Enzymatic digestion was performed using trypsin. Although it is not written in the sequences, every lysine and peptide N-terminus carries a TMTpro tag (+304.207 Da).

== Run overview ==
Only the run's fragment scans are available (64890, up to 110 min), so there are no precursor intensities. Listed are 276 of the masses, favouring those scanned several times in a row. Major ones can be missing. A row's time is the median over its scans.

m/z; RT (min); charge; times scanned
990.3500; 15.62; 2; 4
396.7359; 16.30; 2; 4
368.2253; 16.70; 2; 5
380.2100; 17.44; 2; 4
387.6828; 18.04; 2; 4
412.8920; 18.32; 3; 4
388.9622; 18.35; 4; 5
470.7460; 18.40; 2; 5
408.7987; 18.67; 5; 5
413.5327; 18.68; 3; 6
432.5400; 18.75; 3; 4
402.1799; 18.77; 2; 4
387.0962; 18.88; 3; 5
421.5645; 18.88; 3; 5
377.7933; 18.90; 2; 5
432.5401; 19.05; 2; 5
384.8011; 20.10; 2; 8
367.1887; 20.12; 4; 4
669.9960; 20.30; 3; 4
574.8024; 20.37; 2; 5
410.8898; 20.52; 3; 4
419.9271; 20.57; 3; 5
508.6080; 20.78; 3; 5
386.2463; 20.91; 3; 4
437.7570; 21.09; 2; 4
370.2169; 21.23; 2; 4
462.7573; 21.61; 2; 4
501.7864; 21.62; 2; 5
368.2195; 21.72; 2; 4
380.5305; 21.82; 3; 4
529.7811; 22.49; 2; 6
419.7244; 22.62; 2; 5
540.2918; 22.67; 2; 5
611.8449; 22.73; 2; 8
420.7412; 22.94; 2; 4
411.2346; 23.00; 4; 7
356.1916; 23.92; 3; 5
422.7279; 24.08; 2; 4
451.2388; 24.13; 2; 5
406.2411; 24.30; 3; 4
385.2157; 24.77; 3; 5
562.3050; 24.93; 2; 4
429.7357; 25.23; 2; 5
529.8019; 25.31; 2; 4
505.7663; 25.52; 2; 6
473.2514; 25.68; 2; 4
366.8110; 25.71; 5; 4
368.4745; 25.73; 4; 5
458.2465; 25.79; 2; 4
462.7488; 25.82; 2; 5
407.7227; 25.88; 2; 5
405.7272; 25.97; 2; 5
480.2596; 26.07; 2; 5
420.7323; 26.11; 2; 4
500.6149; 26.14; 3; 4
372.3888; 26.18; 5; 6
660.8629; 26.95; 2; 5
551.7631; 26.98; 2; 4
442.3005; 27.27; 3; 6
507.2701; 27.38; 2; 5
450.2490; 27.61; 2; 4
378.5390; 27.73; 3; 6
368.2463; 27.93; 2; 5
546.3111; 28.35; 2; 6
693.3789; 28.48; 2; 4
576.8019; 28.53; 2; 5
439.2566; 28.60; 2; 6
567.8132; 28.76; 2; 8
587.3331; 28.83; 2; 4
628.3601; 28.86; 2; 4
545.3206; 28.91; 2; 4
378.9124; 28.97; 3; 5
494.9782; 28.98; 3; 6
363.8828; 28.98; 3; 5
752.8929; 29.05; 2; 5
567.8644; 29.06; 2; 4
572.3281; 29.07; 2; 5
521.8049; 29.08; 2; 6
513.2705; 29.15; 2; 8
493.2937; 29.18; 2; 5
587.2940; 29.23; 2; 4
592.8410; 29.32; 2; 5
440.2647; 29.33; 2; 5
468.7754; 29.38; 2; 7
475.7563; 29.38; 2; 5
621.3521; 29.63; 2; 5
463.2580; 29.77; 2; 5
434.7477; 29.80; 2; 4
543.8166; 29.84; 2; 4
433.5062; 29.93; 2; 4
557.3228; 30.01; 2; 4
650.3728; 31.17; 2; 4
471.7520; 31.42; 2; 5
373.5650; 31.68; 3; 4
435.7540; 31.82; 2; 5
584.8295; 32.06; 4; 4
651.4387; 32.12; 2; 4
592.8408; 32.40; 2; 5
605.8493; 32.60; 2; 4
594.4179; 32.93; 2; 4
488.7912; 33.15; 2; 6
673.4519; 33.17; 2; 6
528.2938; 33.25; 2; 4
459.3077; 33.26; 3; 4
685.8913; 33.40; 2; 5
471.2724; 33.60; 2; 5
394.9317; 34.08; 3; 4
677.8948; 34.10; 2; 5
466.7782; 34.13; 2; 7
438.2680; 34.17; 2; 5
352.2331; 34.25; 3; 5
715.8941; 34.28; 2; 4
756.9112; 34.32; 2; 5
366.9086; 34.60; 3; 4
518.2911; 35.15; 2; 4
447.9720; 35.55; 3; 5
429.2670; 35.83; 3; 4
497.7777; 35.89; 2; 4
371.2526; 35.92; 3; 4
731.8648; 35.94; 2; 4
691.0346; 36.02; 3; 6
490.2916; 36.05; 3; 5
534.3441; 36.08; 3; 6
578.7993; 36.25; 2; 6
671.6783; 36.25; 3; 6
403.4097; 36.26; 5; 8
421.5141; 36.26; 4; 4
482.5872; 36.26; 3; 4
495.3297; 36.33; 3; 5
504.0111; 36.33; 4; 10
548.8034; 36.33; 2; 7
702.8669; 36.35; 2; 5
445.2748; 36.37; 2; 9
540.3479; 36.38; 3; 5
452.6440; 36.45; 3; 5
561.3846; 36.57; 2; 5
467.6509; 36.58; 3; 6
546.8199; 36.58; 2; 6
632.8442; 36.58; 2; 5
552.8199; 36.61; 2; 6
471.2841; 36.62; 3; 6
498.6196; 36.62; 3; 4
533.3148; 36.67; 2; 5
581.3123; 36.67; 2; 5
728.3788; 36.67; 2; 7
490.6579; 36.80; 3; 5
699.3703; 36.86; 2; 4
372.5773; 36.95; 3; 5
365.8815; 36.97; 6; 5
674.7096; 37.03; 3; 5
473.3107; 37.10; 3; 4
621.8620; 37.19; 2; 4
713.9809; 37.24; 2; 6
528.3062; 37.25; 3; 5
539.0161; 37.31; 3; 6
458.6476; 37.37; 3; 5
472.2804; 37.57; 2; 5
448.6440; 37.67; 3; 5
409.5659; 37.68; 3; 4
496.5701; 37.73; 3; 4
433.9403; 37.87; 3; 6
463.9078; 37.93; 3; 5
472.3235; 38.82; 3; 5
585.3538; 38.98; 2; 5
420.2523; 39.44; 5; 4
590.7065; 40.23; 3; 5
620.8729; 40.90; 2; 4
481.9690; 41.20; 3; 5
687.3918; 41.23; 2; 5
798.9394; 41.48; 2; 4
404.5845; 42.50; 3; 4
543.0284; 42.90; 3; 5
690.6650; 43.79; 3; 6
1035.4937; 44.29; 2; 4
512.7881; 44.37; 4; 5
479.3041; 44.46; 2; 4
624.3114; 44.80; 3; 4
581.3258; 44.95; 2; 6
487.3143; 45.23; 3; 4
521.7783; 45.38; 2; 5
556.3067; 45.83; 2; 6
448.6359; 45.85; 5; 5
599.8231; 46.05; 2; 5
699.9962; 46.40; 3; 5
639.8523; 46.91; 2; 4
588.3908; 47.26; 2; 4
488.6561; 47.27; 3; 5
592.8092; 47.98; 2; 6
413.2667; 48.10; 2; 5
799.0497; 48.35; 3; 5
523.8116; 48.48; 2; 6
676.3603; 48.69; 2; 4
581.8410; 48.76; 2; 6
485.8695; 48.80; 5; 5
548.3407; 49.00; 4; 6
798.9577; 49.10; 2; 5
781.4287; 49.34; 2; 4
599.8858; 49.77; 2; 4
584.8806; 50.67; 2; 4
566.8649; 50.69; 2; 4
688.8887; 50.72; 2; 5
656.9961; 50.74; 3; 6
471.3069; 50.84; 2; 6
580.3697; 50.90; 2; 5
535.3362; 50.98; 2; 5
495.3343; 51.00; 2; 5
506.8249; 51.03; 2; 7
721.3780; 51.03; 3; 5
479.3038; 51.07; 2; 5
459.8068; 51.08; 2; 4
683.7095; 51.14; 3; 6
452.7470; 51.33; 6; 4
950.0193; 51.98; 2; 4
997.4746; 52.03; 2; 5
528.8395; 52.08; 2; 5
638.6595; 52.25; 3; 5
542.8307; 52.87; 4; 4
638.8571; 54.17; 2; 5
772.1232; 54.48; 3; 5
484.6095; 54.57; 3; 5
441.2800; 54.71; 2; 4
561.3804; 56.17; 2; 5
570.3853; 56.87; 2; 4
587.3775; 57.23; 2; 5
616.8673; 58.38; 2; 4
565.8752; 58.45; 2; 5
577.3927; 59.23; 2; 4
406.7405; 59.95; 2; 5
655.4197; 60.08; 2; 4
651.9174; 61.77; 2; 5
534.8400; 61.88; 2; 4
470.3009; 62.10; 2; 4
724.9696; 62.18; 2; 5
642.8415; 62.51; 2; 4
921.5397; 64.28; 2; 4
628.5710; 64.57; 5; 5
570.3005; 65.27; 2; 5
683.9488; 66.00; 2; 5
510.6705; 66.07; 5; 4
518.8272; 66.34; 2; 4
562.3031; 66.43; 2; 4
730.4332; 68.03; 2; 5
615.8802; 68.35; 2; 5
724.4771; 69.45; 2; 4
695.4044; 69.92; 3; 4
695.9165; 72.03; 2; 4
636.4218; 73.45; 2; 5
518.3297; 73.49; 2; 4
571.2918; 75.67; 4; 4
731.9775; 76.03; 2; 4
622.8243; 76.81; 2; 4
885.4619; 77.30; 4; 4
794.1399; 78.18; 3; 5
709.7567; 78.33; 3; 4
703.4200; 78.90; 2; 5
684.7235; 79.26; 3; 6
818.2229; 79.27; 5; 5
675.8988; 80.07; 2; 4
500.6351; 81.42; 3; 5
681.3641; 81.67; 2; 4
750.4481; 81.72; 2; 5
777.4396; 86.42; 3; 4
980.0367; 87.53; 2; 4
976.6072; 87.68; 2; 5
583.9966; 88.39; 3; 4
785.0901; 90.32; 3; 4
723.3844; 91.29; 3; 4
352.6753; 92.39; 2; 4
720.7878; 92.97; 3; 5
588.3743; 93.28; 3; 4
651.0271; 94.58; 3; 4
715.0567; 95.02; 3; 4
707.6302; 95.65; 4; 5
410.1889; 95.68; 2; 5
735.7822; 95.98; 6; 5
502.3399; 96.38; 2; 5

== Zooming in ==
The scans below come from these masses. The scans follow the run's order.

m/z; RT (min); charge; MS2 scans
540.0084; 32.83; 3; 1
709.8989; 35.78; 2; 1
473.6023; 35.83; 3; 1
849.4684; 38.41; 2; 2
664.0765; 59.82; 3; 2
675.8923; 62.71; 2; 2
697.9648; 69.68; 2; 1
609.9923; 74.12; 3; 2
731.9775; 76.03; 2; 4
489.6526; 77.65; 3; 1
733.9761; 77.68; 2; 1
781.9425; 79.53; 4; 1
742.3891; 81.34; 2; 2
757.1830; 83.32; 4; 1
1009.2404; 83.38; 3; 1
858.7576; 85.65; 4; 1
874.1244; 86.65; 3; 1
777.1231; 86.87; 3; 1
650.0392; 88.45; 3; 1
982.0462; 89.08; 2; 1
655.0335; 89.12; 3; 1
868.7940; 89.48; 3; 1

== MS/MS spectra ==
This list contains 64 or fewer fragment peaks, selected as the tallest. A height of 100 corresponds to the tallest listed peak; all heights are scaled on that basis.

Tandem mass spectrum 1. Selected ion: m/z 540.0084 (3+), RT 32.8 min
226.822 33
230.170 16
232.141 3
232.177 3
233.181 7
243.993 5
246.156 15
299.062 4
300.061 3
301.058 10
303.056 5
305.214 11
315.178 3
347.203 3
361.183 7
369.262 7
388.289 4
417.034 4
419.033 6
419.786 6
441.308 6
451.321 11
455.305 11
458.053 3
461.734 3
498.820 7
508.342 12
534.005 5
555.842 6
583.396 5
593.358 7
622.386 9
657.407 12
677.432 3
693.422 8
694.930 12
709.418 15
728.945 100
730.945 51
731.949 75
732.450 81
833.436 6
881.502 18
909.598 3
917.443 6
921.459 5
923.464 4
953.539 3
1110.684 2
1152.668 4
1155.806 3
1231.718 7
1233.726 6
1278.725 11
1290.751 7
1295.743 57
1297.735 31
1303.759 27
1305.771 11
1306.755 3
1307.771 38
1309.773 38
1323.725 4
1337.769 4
Annotated peaks: 451.321 [y1 +K] | 508.342 [y2 +G] | 622.386 [y3 +N] | 709.418 [y4 +S] | 881.502 [y6 +TA] | 369.262 [b1++ +K] | 419.786 [b2++ +T] | 909.598 [b3 +A] | 455.305 [b3++] | 498.820 [b4++ +S] | 1110.684 [b5 +N] | 555.842 [b5++] | 534.005 [parent-H2O+++] | 305.214 [intact tag]
Matches:
* KTASNGK (90%)

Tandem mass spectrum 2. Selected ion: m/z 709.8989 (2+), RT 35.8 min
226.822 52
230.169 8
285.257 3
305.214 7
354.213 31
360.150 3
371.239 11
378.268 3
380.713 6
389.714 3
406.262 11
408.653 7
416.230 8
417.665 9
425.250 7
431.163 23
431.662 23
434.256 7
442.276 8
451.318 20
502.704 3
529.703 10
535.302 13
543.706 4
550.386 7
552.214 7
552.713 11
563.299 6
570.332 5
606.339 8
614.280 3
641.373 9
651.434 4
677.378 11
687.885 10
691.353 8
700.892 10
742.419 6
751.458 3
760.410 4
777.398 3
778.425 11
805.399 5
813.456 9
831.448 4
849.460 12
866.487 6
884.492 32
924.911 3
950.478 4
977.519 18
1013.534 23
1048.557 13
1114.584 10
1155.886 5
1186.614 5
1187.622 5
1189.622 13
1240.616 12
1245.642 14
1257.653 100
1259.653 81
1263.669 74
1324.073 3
Annotated peaks: 371.239 [y3 +PVR] | 442.276 [y4 +A] | 570.332 [y5 +Q] | 641.373 [y6 +A] | 742.419 [y7 +T] | 813.456 [y8 +A] | 884.492 [y9 +A] | 1013.534 [y10 +E] | 406.262 [b1 +T] | 535.302 [b2 +E] | 606.339 [b3 +A] | 677.378 [b4 +A] | 778.425 [b5 +T] | 849.460 [b6 +A] | 977.519 [b7 +Q] | 1048.557 [b8 +A] | 354.213 [y3-NH3] | 425.250 [y4-NH3] | 866.487 [y9-H2O] | 760.410 [b5-H2O] | 831.448 [b6-H2O] | 378.268 [a1] | 700.892 [parent-H2O++] | 305.214 [intact tag]
Matches:
* TEAATAQAPVR (99%)

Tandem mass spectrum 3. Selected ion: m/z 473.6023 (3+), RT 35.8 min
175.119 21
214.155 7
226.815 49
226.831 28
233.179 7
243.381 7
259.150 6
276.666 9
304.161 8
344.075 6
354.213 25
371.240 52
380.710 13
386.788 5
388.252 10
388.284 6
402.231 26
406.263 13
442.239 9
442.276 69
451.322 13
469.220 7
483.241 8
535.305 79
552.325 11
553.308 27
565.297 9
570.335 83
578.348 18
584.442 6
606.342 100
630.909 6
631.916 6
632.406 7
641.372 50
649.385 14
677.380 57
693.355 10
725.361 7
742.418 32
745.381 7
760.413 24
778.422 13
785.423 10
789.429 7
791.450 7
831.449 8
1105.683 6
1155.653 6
Same neutral mass as scan 2, in a different charge state and at about the same time. Recurring here: that scan's b3, b4, b5, y3, y4, y5, y6 and y7.
Annotated peaks: 175.119 [y1 +R] | 371.240 [y3 +PV] | 442.276 [y4 +A] | 570.335 [y5 +Q] | 641.372 [y6 +A] | 742.418 [y7 +T] | 406.263 [b1 +T] | 535.305 [b2 +E] | 606.342 [b3 +A] | 677.380 [b4 +A] | 778.422 [b5 +T] | 354.213 [y3-NH3] | 553.308 [y5-NH3] | 760.413 [b5-H2O] | 831.449 [b6-H2O] | 578.348 [a3] | 649.385 [a4]
Matches:
* TEAATAQAPVR (99%)

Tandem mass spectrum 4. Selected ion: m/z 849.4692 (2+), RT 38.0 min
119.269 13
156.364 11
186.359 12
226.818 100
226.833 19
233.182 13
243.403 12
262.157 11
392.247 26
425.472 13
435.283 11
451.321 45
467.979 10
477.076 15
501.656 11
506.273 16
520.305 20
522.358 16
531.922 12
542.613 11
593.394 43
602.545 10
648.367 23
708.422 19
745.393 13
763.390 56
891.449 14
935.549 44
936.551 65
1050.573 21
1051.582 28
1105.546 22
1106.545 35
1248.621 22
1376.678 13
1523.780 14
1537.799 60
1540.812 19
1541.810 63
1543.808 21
Annotated peaks: 451.321 [y1 +K] | 522.358 [y2 +A] | 593.394 [y3 +A] | 708.422 [y4 +D] | 935.549 [y7 +GAV] | 1050.573 [y8 +N[+0.9840]] | 392.247 [b1 +S] | 520.305 [b2 +Q] | 648.367 [b3 +Q] | 763.390 [b4 +N[+0.9840]] | 891.449 [b6 +GA] | 1105.546 [b8 +VD]
Matches:
* SQQN[+0.9840]GAVDAAK (99%)

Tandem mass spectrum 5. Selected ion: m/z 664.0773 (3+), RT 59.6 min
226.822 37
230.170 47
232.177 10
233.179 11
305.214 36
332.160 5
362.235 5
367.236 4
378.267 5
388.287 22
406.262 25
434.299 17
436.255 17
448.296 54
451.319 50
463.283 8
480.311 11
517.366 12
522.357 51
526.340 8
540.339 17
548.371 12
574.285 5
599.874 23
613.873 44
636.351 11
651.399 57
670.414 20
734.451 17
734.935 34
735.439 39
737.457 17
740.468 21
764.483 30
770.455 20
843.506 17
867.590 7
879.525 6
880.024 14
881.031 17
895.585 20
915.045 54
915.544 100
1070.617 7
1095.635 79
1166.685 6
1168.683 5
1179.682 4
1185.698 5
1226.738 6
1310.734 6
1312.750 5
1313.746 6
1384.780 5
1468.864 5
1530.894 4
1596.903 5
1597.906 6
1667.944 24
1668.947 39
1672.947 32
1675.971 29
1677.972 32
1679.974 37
Annotated peaks: 451.319 [y1 +K] | 522.357 [y2 +A] | 651.399 [y3 +E] | 764.483 [y4 +I] | 1095.635 [y7 +PSF] | 406.262 [b1 +T] | 463.283 [b2 +G] | 895.585 [b3 +K] | 448.296 [b3++] | 540.339 [b5++ +PS] | 1226.738 [b6 +F] | 613.873 [b6++] | 670.414 [b7++ +I] | 1468.864 [b8 +E] | 734.935 [b8++] | 770.455 [b9++ +A] | 378.267 [a1] | 867.590 [a3] | 332.160 [internal PSF] | 574.285 [internal PSFIE] | 305.214 [intact tag] | 735.439 [b8++ iso1]
Matches:
* TGKPSFIEAK (99%)

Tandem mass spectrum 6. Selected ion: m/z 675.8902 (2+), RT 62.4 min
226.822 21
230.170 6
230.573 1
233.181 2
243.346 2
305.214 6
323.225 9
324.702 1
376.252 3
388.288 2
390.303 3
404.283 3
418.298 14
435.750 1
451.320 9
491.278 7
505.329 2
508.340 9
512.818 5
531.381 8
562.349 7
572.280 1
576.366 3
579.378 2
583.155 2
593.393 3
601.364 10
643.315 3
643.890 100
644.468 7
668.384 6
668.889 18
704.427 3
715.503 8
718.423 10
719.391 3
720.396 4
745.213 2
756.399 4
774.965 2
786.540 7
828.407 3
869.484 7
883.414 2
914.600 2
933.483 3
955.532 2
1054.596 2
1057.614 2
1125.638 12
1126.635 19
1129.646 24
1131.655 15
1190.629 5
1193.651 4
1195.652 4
Annotated peaks: 933.483 [y8] | 418.298 [b1 +L] | 531.381 [b2 +I] | 644.468 [b3 +L] | 715.503 [b4 +A] | 786.540 [b5 +A] | 914.600 [b6 +Q] | 572.280 [y5-CH4SO] | 643.315 [y6-CH4SO] | 756.399 [y7-CH4SO] | 869.484 [y8-CH4SO] | 390.303 [a1] | 643.890 [parent-CH4SO++] | 305.214 [intact tag]
Matches:
* LILAAQM[+15.9949]DR (90%)

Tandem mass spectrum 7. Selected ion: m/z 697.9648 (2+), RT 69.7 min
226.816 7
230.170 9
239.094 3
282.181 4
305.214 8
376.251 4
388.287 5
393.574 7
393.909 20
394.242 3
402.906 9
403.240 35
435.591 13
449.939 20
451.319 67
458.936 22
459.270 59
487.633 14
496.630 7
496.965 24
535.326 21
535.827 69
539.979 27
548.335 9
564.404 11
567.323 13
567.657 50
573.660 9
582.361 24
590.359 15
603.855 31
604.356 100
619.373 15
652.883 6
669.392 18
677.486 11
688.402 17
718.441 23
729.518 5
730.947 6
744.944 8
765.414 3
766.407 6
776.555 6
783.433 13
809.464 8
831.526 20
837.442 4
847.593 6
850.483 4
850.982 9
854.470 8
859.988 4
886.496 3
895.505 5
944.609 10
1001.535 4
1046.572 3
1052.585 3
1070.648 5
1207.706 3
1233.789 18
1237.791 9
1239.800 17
Annotated peaks: 451.319 [y1 +K] | 564.404 [y2 +I] | 677.486 [y3 +L] | 776.555 [y4 +V] | 847.593 [y5 +A] | 548.335 [b3 +GSV] | 619.373 [b4 +A] | 718.441 [b5 +V] | 831.526 [b6 +L] | 944.609 [b7 +I] | 305.214 [intact tag]
Matches:
* GSVAVLIK (98%)
Probably mixed in: AFKDHPAIETAFANSMK [z=4] - 582.361 [y2] | 669.392 [y3] | 783.433 [y4] | 854.470 [y5] | 1001.535 [y6] | 1070.648 [b4] | 1207.706 [b5]

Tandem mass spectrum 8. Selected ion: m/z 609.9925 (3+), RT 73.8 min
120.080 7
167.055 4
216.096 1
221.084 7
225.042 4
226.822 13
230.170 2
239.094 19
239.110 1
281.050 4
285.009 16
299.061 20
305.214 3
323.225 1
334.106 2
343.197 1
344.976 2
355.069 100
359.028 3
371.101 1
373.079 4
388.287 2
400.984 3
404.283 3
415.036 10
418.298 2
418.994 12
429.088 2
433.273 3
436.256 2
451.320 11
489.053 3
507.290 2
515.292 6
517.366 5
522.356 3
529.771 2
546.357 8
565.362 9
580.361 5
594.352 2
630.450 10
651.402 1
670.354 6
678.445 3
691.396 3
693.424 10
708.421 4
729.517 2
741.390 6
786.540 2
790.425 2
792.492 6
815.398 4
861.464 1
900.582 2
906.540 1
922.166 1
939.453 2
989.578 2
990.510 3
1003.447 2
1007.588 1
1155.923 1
Annotated peaks: 451.320 [y1 +K] | 565.362 [y2 +N] | 678.445 [y3 +I] | 436.256 [b1 +M] | 507.290 [b2 +A] | 670.354 [b3 +Y] | 741.390 [b4 +A] | 1003.447 [b6 +M[+15.9949]D] | 939.453 [b6-CH4SO] | 120.080 [Imm-F] | 305.214 [intact tag]
Matches:
* MAYAM[+15.9949]DFINK (90%)
Probably mixed in: QLFVNTLQEK [z=3] - 546.357 [b2] | 580.361 [y2] | 693.424 [b3] | 708.421 [y3] | 792.492 [b4] | 906.540 [b5] | 1007.588 [b6]

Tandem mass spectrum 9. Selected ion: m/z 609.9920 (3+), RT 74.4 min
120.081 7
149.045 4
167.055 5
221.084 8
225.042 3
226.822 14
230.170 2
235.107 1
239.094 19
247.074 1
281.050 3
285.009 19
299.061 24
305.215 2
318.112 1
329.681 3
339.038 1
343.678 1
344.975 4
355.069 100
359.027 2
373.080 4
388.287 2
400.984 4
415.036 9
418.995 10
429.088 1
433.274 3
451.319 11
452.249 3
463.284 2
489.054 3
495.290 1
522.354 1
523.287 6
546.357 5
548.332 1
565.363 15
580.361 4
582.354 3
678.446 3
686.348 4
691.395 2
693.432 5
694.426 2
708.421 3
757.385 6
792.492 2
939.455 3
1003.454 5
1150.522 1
The same precursor as scan 8. A modification may sit on another residue here, which would move the fragments between the two sites. The peaks in common include that scan's b6, y1, y2 and y3.
Annotated peaks: 451.319 [y1 +K] | 565.363 [y2 +N] | 678.446 [y3 +I] | 452.249 [b1 +M[+15.9949]] | 523.287 [b2 +A] | 686.348 [b3 +Y] | 757.385 [b4 +A] | 1003.454 [b6 +MD] | 1150.522 [b7 +F] | 548.332 [y2-NH3] | 939.455 [b6-CH4SO] | 495.290 [a2] | 120.081 [Imm-F] | 305.215 [intact tag]
Matches:
* M[+15.9949]AYAMDFINK (99%)

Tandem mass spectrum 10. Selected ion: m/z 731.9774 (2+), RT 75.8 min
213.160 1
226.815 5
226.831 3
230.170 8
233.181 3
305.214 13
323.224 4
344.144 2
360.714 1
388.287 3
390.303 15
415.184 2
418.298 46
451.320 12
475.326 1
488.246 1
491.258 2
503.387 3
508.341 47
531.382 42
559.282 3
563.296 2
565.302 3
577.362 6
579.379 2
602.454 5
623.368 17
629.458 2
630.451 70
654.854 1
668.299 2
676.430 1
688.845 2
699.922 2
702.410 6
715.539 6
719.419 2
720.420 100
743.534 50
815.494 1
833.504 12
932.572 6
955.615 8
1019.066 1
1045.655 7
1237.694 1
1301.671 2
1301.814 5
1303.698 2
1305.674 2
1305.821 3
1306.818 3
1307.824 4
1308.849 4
Annotated peaks: 451.320 [y1 +K] | 508.341 [y2 +G] | 623.368 [y3 +N[+0.9840]] | 720.420 [y4 +P] | 360.714 [y4++] | 833.504 [y5 +I] | 932.572 [y6 +V] | 1045.655 [y7 +I] | 418.298 [b1 +I] | 531.382 [b2 +I] | 630.451 [b3 +V] | 743.534 [b4 +I] | 955.615 [b6 +PN[+0.9840]] | 702.410 [y4-H2O] | 390.303 [a1] | 503.387 [a2] | 602.454 [a3] | 715.539 [a4] | 213.160 [internal IV] | 305.214 [intact tag]
Matches:
* IIVIPN[+0.9840]GK (99%)

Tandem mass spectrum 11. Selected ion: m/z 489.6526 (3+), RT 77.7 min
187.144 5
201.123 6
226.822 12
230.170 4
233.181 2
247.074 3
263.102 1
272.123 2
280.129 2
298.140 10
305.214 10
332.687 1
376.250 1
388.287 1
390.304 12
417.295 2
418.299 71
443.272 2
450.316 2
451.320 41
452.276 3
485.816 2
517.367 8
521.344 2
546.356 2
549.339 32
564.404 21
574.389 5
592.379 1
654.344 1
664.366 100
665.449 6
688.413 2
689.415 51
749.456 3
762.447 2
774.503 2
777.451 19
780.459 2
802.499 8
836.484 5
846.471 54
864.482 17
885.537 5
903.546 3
Annotated peaks: 451.320 [y1 +K] | 564.404 [y2 +L] | 665.449 [y3 +T] | 418.299 [b1 +I] | 517.367 [b2 +V] | 574.389 [b3 +G] | 689.415 [b4 +D] | 802.499 [b5 +L] | 903.546 [b6 +T] | 885.537 [b6-H2O] | 390.304 [a1] | 774.503 [a5] | 272.123 [internal VGD] | 305.214 [intact tag]
Matches:
* IVGDLTLK (95%)

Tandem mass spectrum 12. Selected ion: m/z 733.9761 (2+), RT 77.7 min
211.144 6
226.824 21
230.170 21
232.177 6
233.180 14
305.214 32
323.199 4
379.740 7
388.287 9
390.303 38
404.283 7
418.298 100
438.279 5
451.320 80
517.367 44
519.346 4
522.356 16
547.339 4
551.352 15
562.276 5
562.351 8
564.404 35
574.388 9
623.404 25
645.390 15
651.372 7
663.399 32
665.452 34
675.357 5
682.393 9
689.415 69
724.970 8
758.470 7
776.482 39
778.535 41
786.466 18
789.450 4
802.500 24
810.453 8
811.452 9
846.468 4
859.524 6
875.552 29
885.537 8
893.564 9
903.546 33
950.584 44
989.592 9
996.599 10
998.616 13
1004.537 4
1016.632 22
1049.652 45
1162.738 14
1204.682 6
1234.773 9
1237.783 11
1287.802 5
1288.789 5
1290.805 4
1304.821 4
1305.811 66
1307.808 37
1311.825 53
Same neutral mass as scan 11, in a different charge state and at about the same time. Recurring here: scan 11's b2, b3, b4, b5, b6, y1, y2 and y3.
Annotated peaks: 451.320 [y1 +K] | 564.404 [y2 +L] | 665.452 [y3 +T] | 778.535 [y4 +L] | 893.564 [y5 +D] | 950.584 [y6 +G] | 1049.652 [y7 +V] | 418.298 [b1 +I] | 517.367 [b2 +V] | 574.388 [b3 +G] | 689.415 [b4 +D] | 802.500 [b5 +L] | 903.546 [b6 +T] | 1016.632 [b7 +L] | 875.552 [y5-H2O] | 438.279 [y5-H2O++] | 885.537 [b6-H2O] | 998.616 [b7-H2O] | 390.303 [a1] | 724.970 [parent-H2O++] | 305.214 [intact tag]
Matches:
* IVGDLTLK (95%)
Probably mixed in: SGLTIVNTNPLYTAK [z=3] - 522.356 [y2] | 562.351 [b3] | 623.404 [y3] | 663.399 [b4] | 776.482 [b5] | 786.466 [y4] | 989.592 [b7] | 996.599 [y6] | 1204.682 [b9]

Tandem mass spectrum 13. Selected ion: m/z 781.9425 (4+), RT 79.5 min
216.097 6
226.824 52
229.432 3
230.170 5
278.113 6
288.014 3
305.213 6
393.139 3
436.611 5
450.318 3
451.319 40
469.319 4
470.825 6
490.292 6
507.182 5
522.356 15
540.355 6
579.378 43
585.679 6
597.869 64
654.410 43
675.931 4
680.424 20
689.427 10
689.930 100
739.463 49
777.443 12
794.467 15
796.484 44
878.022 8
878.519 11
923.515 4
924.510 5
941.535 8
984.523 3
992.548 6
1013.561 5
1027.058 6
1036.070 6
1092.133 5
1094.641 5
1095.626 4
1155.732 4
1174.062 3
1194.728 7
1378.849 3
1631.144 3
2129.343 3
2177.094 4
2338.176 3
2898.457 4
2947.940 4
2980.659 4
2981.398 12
Annotated peaks: 451.319 [y1 +K] | 522.356 [y2 +A] | 579.378 [y3 +G] | 680.424 [y4 +T] | 794.467 [y5 +N] | 941.535 [y6 +F] | 469.319 [b3++ +KIS] | 540.355 [b5++ +AA] | 1194.728 [b6 +D] | 597.869 [b6++] | 654.410 [b7++ +I] | 1378.849 [b8 +A] | 689.930 [b8++] | 739.463 [b9++ +V] | 796.484 [b10++ +N] | 878.022 [b11++ +Y] | 992.548 [b13++ +ND] | 1036.070 [b14++ +S] | 924.510 [y6-NH3] | 1027.058 [b14-H2O++] | 777.443 [parent-H2O++++] | 216.097 [internal NT] | 278.113 [internal NY] | 393.139 [internal YND] | 507.182 [internal NYND] | 305.213 [intact tag] | 878.519 [b11++ iso1]
Matches:
* KISAADIAVNYNDSLFNTGAK (99%)

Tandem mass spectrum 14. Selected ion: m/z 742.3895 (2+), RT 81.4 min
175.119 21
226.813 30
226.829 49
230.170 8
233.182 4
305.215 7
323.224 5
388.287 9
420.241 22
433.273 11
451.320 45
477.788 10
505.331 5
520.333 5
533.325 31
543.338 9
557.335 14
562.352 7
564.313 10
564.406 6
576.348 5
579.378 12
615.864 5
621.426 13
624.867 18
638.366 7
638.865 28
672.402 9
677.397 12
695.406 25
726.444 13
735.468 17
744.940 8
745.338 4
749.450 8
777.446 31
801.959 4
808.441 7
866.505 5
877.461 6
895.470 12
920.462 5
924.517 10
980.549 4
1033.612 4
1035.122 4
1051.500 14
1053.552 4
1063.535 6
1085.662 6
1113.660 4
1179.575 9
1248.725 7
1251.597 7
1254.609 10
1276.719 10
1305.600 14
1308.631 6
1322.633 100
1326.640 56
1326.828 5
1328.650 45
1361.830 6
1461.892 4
Annotated peaks: 175.119 [y1 +R] | 920.462 [y7] | 1051.500 [y8 +M] | 433.273 [b1 +Q] | 564.313 [b2 +M] | 677.397 [b3 +L] | 808.441 [b4 +M] | 895.470 [b5 +S] | 877.461 [b5-H2O] | 1063.535 [b6-H2O] | 305.215 [intact tag]
Matches:
* QMLMSWVER (90%)

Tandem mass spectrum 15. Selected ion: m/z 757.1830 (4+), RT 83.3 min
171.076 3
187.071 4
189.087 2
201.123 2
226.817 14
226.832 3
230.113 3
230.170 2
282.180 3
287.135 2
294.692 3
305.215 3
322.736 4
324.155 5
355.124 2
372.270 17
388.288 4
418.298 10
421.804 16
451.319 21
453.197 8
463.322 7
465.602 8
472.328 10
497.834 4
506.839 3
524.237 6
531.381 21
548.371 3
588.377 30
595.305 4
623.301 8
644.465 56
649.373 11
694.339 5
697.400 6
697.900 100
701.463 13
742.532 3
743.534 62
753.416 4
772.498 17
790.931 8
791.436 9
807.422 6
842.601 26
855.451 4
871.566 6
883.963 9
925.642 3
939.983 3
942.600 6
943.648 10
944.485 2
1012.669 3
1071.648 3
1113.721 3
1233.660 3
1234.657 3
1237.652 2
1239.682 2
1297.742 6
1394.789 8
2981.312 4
Annotated peaks: 451.319 [y1 +K] | 588.377 [y2 +H] | 294.692 [y2++] | 701.463 [y3 +L] | 772.498 [y4 +A] | 871.566 [y5 +V] | 942.600 [y6 +A] | 1071.648 [y7 +E] | 1297.742 [y9 +PE] | 649.373 [y9++] | 1394.789 [y10 +P] | 697.900 [y10++] | 465.602 [y10+++] | 790.931 [y12++ +GE] | 855.451 [y13++ +E] | 883.963 [y14++ +G] | 418.298 [b1 +L] | 531.381 [b2 +L] | 644.465 [b3 +I] | 743.534 [b4 +V] | 842.601 [b5 +V] | 943.648 [b6 +T] | 753.416 [y11-H2O++] | 925.642 [b6-H2O] | 1012.669 [b7-H2O] | 1113.721 [b8-H2O] | 171.076 [internal TS-H2O] | 187.071 [internal GE] | 189.087 [internal TS] | 201.123 [internal VT] | 230.113 [internal TQ] | 287.135 [internal TQG] | 324.155 [internal EPP] | 453.197 [internal EPPE] | 524.237 [internal PPEEA] | 623.301 [internal PPEEAV] | 305.215 [intact tag] | 791.436 [y12++ iso1]
Matches:
* LLIVVTSTQGEGEPPEEAVALHK (99%)

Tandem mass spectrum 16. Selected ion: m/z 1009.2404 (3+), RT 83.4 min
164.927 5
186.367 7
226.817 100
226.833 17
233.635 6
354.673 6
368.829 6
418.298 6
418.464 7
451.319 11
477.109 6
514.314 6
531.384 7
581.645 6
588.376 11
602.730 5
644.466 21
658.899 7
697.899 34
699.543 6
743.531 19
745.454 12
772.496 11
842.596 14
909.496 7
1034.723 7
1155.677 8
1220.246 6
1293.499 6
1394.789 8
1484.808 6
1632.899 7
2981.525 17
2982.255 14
Same neutral mass as scan 15, at another charge and at about the same time. Shared peaks include scan 15's b3, b4, b5, y1, y2, y4, y10 and y10++.
Annotated peaks: 451.319 [y1 +K] | 588.376 [y2 +H] | 772.496 [y4 +AL] | 1394.789 [y10] | 697.899 [y10++] | 418.298 [b1 +L] | 531.384 [b2 +L] | 644.466 [b3 +I] | 743.531 [b4 +V] | 842.596 [b5 +V]
Matches:
* LLIVVTSTQGEGEPPEEAVALHK (90%)

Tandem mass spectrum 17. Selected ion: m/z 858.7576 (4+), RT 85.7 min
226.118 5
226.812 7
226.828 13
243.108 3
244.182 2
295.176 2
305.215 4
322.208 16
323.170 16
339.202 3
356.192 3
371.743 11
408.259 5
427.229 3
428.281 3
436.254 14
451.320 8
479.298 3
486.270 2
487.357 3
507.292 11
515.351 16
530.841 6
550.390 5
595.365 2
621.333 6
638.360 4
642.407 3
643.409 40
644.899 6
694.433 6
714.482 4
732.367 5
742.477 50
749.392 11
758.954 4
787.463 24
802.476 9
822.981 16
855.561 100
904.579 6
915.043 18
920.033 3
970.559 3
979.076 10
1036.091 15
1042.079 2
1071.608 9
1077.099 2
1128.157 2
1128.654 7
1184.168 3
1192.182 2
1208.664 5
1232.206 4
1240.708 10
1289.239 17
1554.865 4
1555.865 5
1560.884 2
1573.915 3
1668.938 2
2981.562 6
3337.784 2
Annotated peaks: 451.320 [y1 +K] | 550.390 [y2 +V] | 904.579 [y6] | 530.841 [y7++ +R] | 595.365 [y8++ +E] | 644.899 [y9++ +V] | 694.433 [y10++ +V] | 758.954 [y11++ +E] | 1573.915 [y12 +G] | 787.463 [y12++] | 822.981 [y13++ +A] | 915.043 [y15++ +IA] | 979.076 [y16++ +Q] | 1036.091 [y17++ +N] | 1071.608 [y18++ +A] | 1128.157 [y19++ +L] | 1192.182 [y20++ +Q] | 1240.708 [y21++ +P] | 1289.239 [y22++ +P] | 515.351 [b2 +PI] | 643.409 [b3 +Q] | 742.477 [b4 +V] | 855.561 [b5 +L] | 970.559 [y16-NH3++] | 1232.206 [y21-NH3++] | 487.357 [a2] | 714.482 [a4] | 226.118 [internal PQ] | 243.108 [internal NQ] | 323.170 [internal PPQ] | 339.202 [internal PQL] | 356.192 [internal NQI] | 427.229 [internal QLAN] | 436.254 [internal LPPQ] | 507.292 [internal PPQLA] | 621.333 [internal PPQLAN] | 305.215 [intact tag]
Matches:
* PIQVLPPQLANQIAAGEVVERPASVVK (99%)

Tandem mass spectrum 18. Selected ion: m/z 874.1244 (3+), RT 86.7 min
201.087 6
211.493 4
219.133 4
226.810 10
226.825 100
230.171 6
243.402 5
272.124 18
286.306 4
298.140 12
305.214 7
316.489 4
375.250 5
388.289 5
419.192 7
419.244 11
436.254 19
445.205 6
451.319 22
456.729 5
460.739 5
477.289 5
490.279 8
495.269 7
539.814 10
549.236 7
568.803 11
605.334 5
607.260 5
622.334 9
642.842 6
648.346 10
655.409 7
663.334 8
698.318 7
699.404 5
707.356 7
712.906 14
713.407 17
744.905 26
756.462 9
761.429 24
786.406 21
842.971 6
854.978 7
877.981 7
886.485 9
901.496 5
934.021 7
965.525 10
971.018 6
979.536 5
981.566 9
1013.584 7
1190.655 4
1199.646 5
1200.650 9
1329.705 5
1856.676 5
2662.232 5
Annotated peaks: 219.133 [y2 +TV] | 663.334 [y6] | 854.978 [y13++] | 436.254 [b1 +M] | 698.318 [b3 +M[+15.9949]D] | 744.905 [b8++] | 842.971 [b10++ +PV] | 886.485 [b11++ +S] | 979.536 [b12++ +W] | 877.981 [b11-NH3++] | 971.018 [b12-NH3++] | 305.214 [intact tag]
Matches:
* MM[+15.9949]DITSGKPVSWPAEFTV (85%)
* M[+15.9949]MDITSGKPVSWPAEFTV (5%)
Localization is not certain.

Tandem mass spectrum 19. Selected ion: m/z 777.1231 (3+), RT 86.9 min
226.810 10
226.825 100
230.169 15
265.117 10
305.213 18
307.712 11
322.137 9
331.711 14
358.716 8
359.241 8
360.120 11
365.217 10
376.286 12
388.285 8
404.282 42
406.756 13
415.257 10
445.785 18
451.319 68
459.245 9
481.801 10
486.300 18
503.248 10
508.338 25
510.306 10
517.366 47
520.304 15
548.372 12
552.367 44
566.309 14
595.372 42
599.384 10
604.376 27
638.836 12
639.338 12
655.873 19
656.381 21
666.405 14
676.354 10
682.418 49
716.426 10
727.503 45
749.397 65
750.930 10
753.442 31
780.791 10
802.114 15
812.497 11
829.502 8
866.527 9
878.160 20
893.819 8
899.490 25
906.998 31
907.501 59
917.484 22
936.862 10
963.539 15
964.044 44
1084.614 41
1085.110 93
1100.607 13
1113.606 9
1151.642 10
Annotated peaks: 486.300 [y4] | 599.384 [y5 +L] | 812.497 [y7 +GR] | 406.756 [y7++] | 655.873 [y12++] | 906.998 [y16++] | 963.539 [y17++ +L] | 404.282 [b1 +V] | 517.366 [b2 +L] | 727.503 [b4 +PL] | 1151.642 [y10-NH3] | 376.286 [a1] | 305.213 [intact tag] | 907.501 [y16++ iso1]
Matches:
* VLPLYEAALNEGRLPTLR (85%)
* VLPLYEAALNEGRIPTLR (5%)
I/L variants: identical fragment masses.

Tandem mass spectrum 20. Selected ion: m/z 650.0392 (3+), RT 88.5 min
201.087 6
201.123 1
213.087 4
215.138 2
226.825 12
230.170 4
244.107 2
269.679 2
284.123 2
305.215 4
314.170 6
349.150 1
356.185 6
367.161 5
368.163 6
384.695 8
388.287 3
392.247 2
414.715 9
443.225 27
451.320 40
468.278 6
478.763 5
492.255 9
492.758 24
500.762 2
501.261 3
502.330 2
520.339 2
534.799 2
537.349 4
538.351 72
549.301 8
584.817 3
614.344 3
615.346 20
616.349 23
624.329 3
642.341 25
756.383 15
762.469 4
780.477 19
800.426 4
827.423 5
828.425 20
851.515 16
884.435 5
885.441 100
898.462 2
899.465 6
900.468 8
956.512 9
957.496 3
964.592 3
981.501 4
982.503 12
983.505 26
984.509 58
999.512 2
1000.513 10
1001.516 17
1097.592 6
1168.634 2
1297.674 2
Annotated peaks: 451.320 [y1 +K] | 538.351 [y2 +S] | 269.679 [y2++] | 780.477 [y4 +EL] | 851.515 [y5 +A] | 964.592 [y6 +L] | 392.247 [b1 +S] | 642.341 [b3 +SY] | 828.425 [b4 +W] | 885.441 [b5 +G] | 984.509 [b6 +V] | 1097.592 [b7 +L] | 1168.634 [b8 +A] | 1297.674 [b9 +E] | 520.339 [y2-H2O] | 762.469 [y4-H2O] | 624.329 [b3-H2O] | 614.344 [a3] | 800.426 [a4] | 956.512 [a6] | 201.087 [internal AE] | 201.123 [internal LS] | 244.107 [internal WG] | 314.170 [internal LAE] | 305.215 [intact tag]
Matches:
* SSYWGVLAELSK (99%)

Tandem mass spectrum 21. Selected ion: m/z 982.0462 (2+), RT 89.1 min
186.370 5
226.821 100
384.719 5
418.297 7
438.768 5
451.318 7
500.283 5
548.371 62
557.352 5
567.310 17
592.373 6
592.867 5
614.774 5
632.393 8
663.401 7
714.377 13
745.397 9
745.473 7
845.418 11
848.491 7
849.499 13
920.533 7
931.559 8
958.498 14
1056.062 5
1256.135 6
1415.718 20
Annotated peaks: 451.318 [y1 +K] | 548.371 [y2 +P] | 663.401 [y3 +D] | 567.310 [b2 +FD] | 714.377 [b3 +F] | 845.418 [b4 +M] | 958.498 [b5 +I] | 1415.718 [b9]
Matches:
* FDFMITQLDPK (99%)
Probably mixed in: IVDIWLAPAETK [z=2] - 632.393 [b3] | 745.473 [b4] | 849.499 [y5] | 920.533 [y6] | 931.559 [b5]

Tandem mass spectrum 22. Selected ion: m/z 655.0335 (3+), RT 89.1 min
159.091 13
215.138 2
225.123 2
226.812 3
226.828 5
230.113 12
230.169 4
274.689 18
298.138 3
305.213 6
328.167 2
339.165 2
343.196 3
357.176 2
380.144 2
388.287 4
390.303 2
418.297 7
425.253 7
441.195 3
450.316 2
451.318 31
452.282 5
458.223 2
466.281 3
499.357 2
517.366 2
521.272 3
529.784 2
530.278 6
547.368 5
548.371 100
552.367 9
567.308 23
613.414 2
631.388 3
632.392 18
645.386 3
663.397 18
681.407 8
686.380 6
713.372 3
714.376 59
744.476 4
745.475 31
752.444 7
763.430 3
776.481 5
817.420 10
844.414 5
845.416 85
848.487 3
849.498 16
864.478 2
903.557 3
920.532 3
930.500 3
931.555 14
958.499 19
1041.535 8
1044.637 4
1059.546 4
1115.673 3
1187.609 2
Same neutral mass as scan 21, in a different charge state and at about the same time. The peaks in common include that scan's b2, b3, b4, b5, y1, y2 and y3.
Annotated peaks: 451.318 [y1 +K] | 548.371 [y2 +P] | 274.689 [y2++] | 663.397 [y3 +D] | 776.481 [y4 +L] | 452.282 [b1 +F] | 567.308 [b2 +D] | 714.376 [b3 +F] | 845.416 [b4 +M] | 958.499 [b5 +I] | 1059.546 [b6 +T] | 1187.609 [b7 +Q] | 645.386 [y3-H2O] | 1041.535 [b6-H2O] | 686.380 [a3] | 817.420 [a4] | 930.500 [a5] | 215.138 [internal IT] | 230.113 [internal TQ] | 343.196 [internal ITQ] | 357.176 [internal QLD] | 458.223 [internal TQLD] | 305.213 [intact tag]
Matches:
* FDFMITQLDPK (99%)
Probably mixed in: IVDIWLAPAETK [z=3] - 517.366 [b2] | 552.367 [y2] | 632.392 [b3] | 681.407 [y3] | 745.475 [b4] | 752.444 [y4] | 849.498 [y5] | 920.532 [y6] | 931.555 [b5] | 1044.637 [b6] | 1115.673 [b7]

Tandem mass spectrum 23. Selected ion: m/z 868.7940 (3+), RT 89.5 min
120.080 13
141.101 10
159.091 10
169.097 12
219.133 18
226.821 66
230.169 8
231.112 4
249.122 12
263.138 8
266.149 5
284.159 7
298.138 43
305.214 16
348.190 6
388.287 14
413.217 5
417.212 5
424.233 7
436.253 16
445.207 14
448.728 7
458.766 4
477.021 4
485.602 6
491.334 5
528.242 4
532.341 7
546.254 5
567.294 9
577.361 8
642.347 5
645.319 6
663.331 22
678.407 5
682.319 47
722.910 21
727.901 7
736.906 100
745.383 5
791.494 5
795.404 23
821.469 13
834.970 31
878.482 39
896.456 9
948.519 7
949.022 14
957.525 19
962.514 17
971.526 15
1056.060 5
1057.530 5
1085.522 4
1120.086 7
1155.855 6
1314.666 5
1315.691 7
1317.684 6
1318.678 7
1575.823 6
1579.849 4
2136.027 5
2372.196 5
Relative to scan 18, the neutral mass is about 15.99 Da lighter. Recurring here: that scan's b1, y2 and y6. Shifted by that mass, divided by the ion's charge: that scan's b3 to 682.319, b8++ to 736.906, b10++ to 834.970, b11++ to 878.482, b12++ to 971.526.
Annotated peaks: 219.133 [y2 +TV] | 663.331 [y6] | 436.253 [b1 +M] | 567.294 [b2 +M] | 682.319 [b3 +D] | 795.404 [b4 +I] | 896.456 [b5 +T] | 736.906 [b8++ +SGK] | 834.970 [b10++ +PV] | 878.482 [b11++ +S] | 971.526 [b12++ +W] | 1120.086 [b15++ +PAE] | 348.190 [y3-H2O] | 645.319 [y6-H2O] | 727.901 [b8-H2O++] | 962.514 [b12-H2O++] | 141.101 [internal PA-CO] | 169.097 [internal PA] | 231.112 [internal FT-H2O] | 249.122 [internal FT] | 266.149 [internal PVS-H2O] | 284.159 [internal PVS] | 298.138 [internal PAE] | 445.207 [internal PAEF] | 546.254 [internal PAEFT] | 577.361 [internal SGK] | 678.407 [internal TSGK] | 120.080 [Imm-F] | 159.091 [Imm-W] | 305.214 [intact tag]
Matches:
* MMDITSGKPVSWPAEFTV (99%)

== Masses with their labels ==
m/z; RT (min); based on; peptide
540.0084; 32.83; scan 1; KTASNGK
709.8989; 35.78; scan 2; TEAATAQAPVR
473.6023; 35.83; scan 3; TEAATAQAPVR
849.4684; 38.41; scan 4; SQQN[+0.9840]GAVDAAK
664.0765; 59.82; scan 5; TGKPSFIEAK
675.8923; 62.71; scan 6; LILAAQM[+15.9949]DR
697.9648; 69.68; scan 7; GSVAVLIK
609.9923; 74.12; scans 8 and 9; M[+15.9949]AYAMDFINK
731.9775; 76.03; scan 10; IIVIPN[+0.9840]GK
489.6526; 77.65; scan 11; IVGDLTLK
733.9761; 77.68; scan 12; IVGDLTLK
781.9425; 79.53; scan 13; KISAADIAVNYNDSLFNTGAK
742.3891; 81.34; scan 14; QMLMSWVER
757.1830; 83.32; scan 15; LLIVVTSTQGEGEPPEEAVALHK
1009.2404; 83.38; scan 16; LLIVVTSTQGEGEPPEEAVALHK
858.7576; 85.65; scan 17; PIQVLPPQLANQIAAGEVVERPASVVK
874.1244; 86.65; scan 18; MM[+15.9949]DITSGKPVSWPAEFTV (site uncertain)
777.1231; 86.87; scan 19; VLPLYEAALNEGRLPTLR
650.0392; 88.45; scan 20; SSYWGVLAELSK
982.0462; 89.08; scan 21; FDFMITQLDPK
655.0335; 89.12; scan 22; FDFMITQLDPK
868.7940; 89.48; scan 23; MMDITSGKPVSWPAEFTV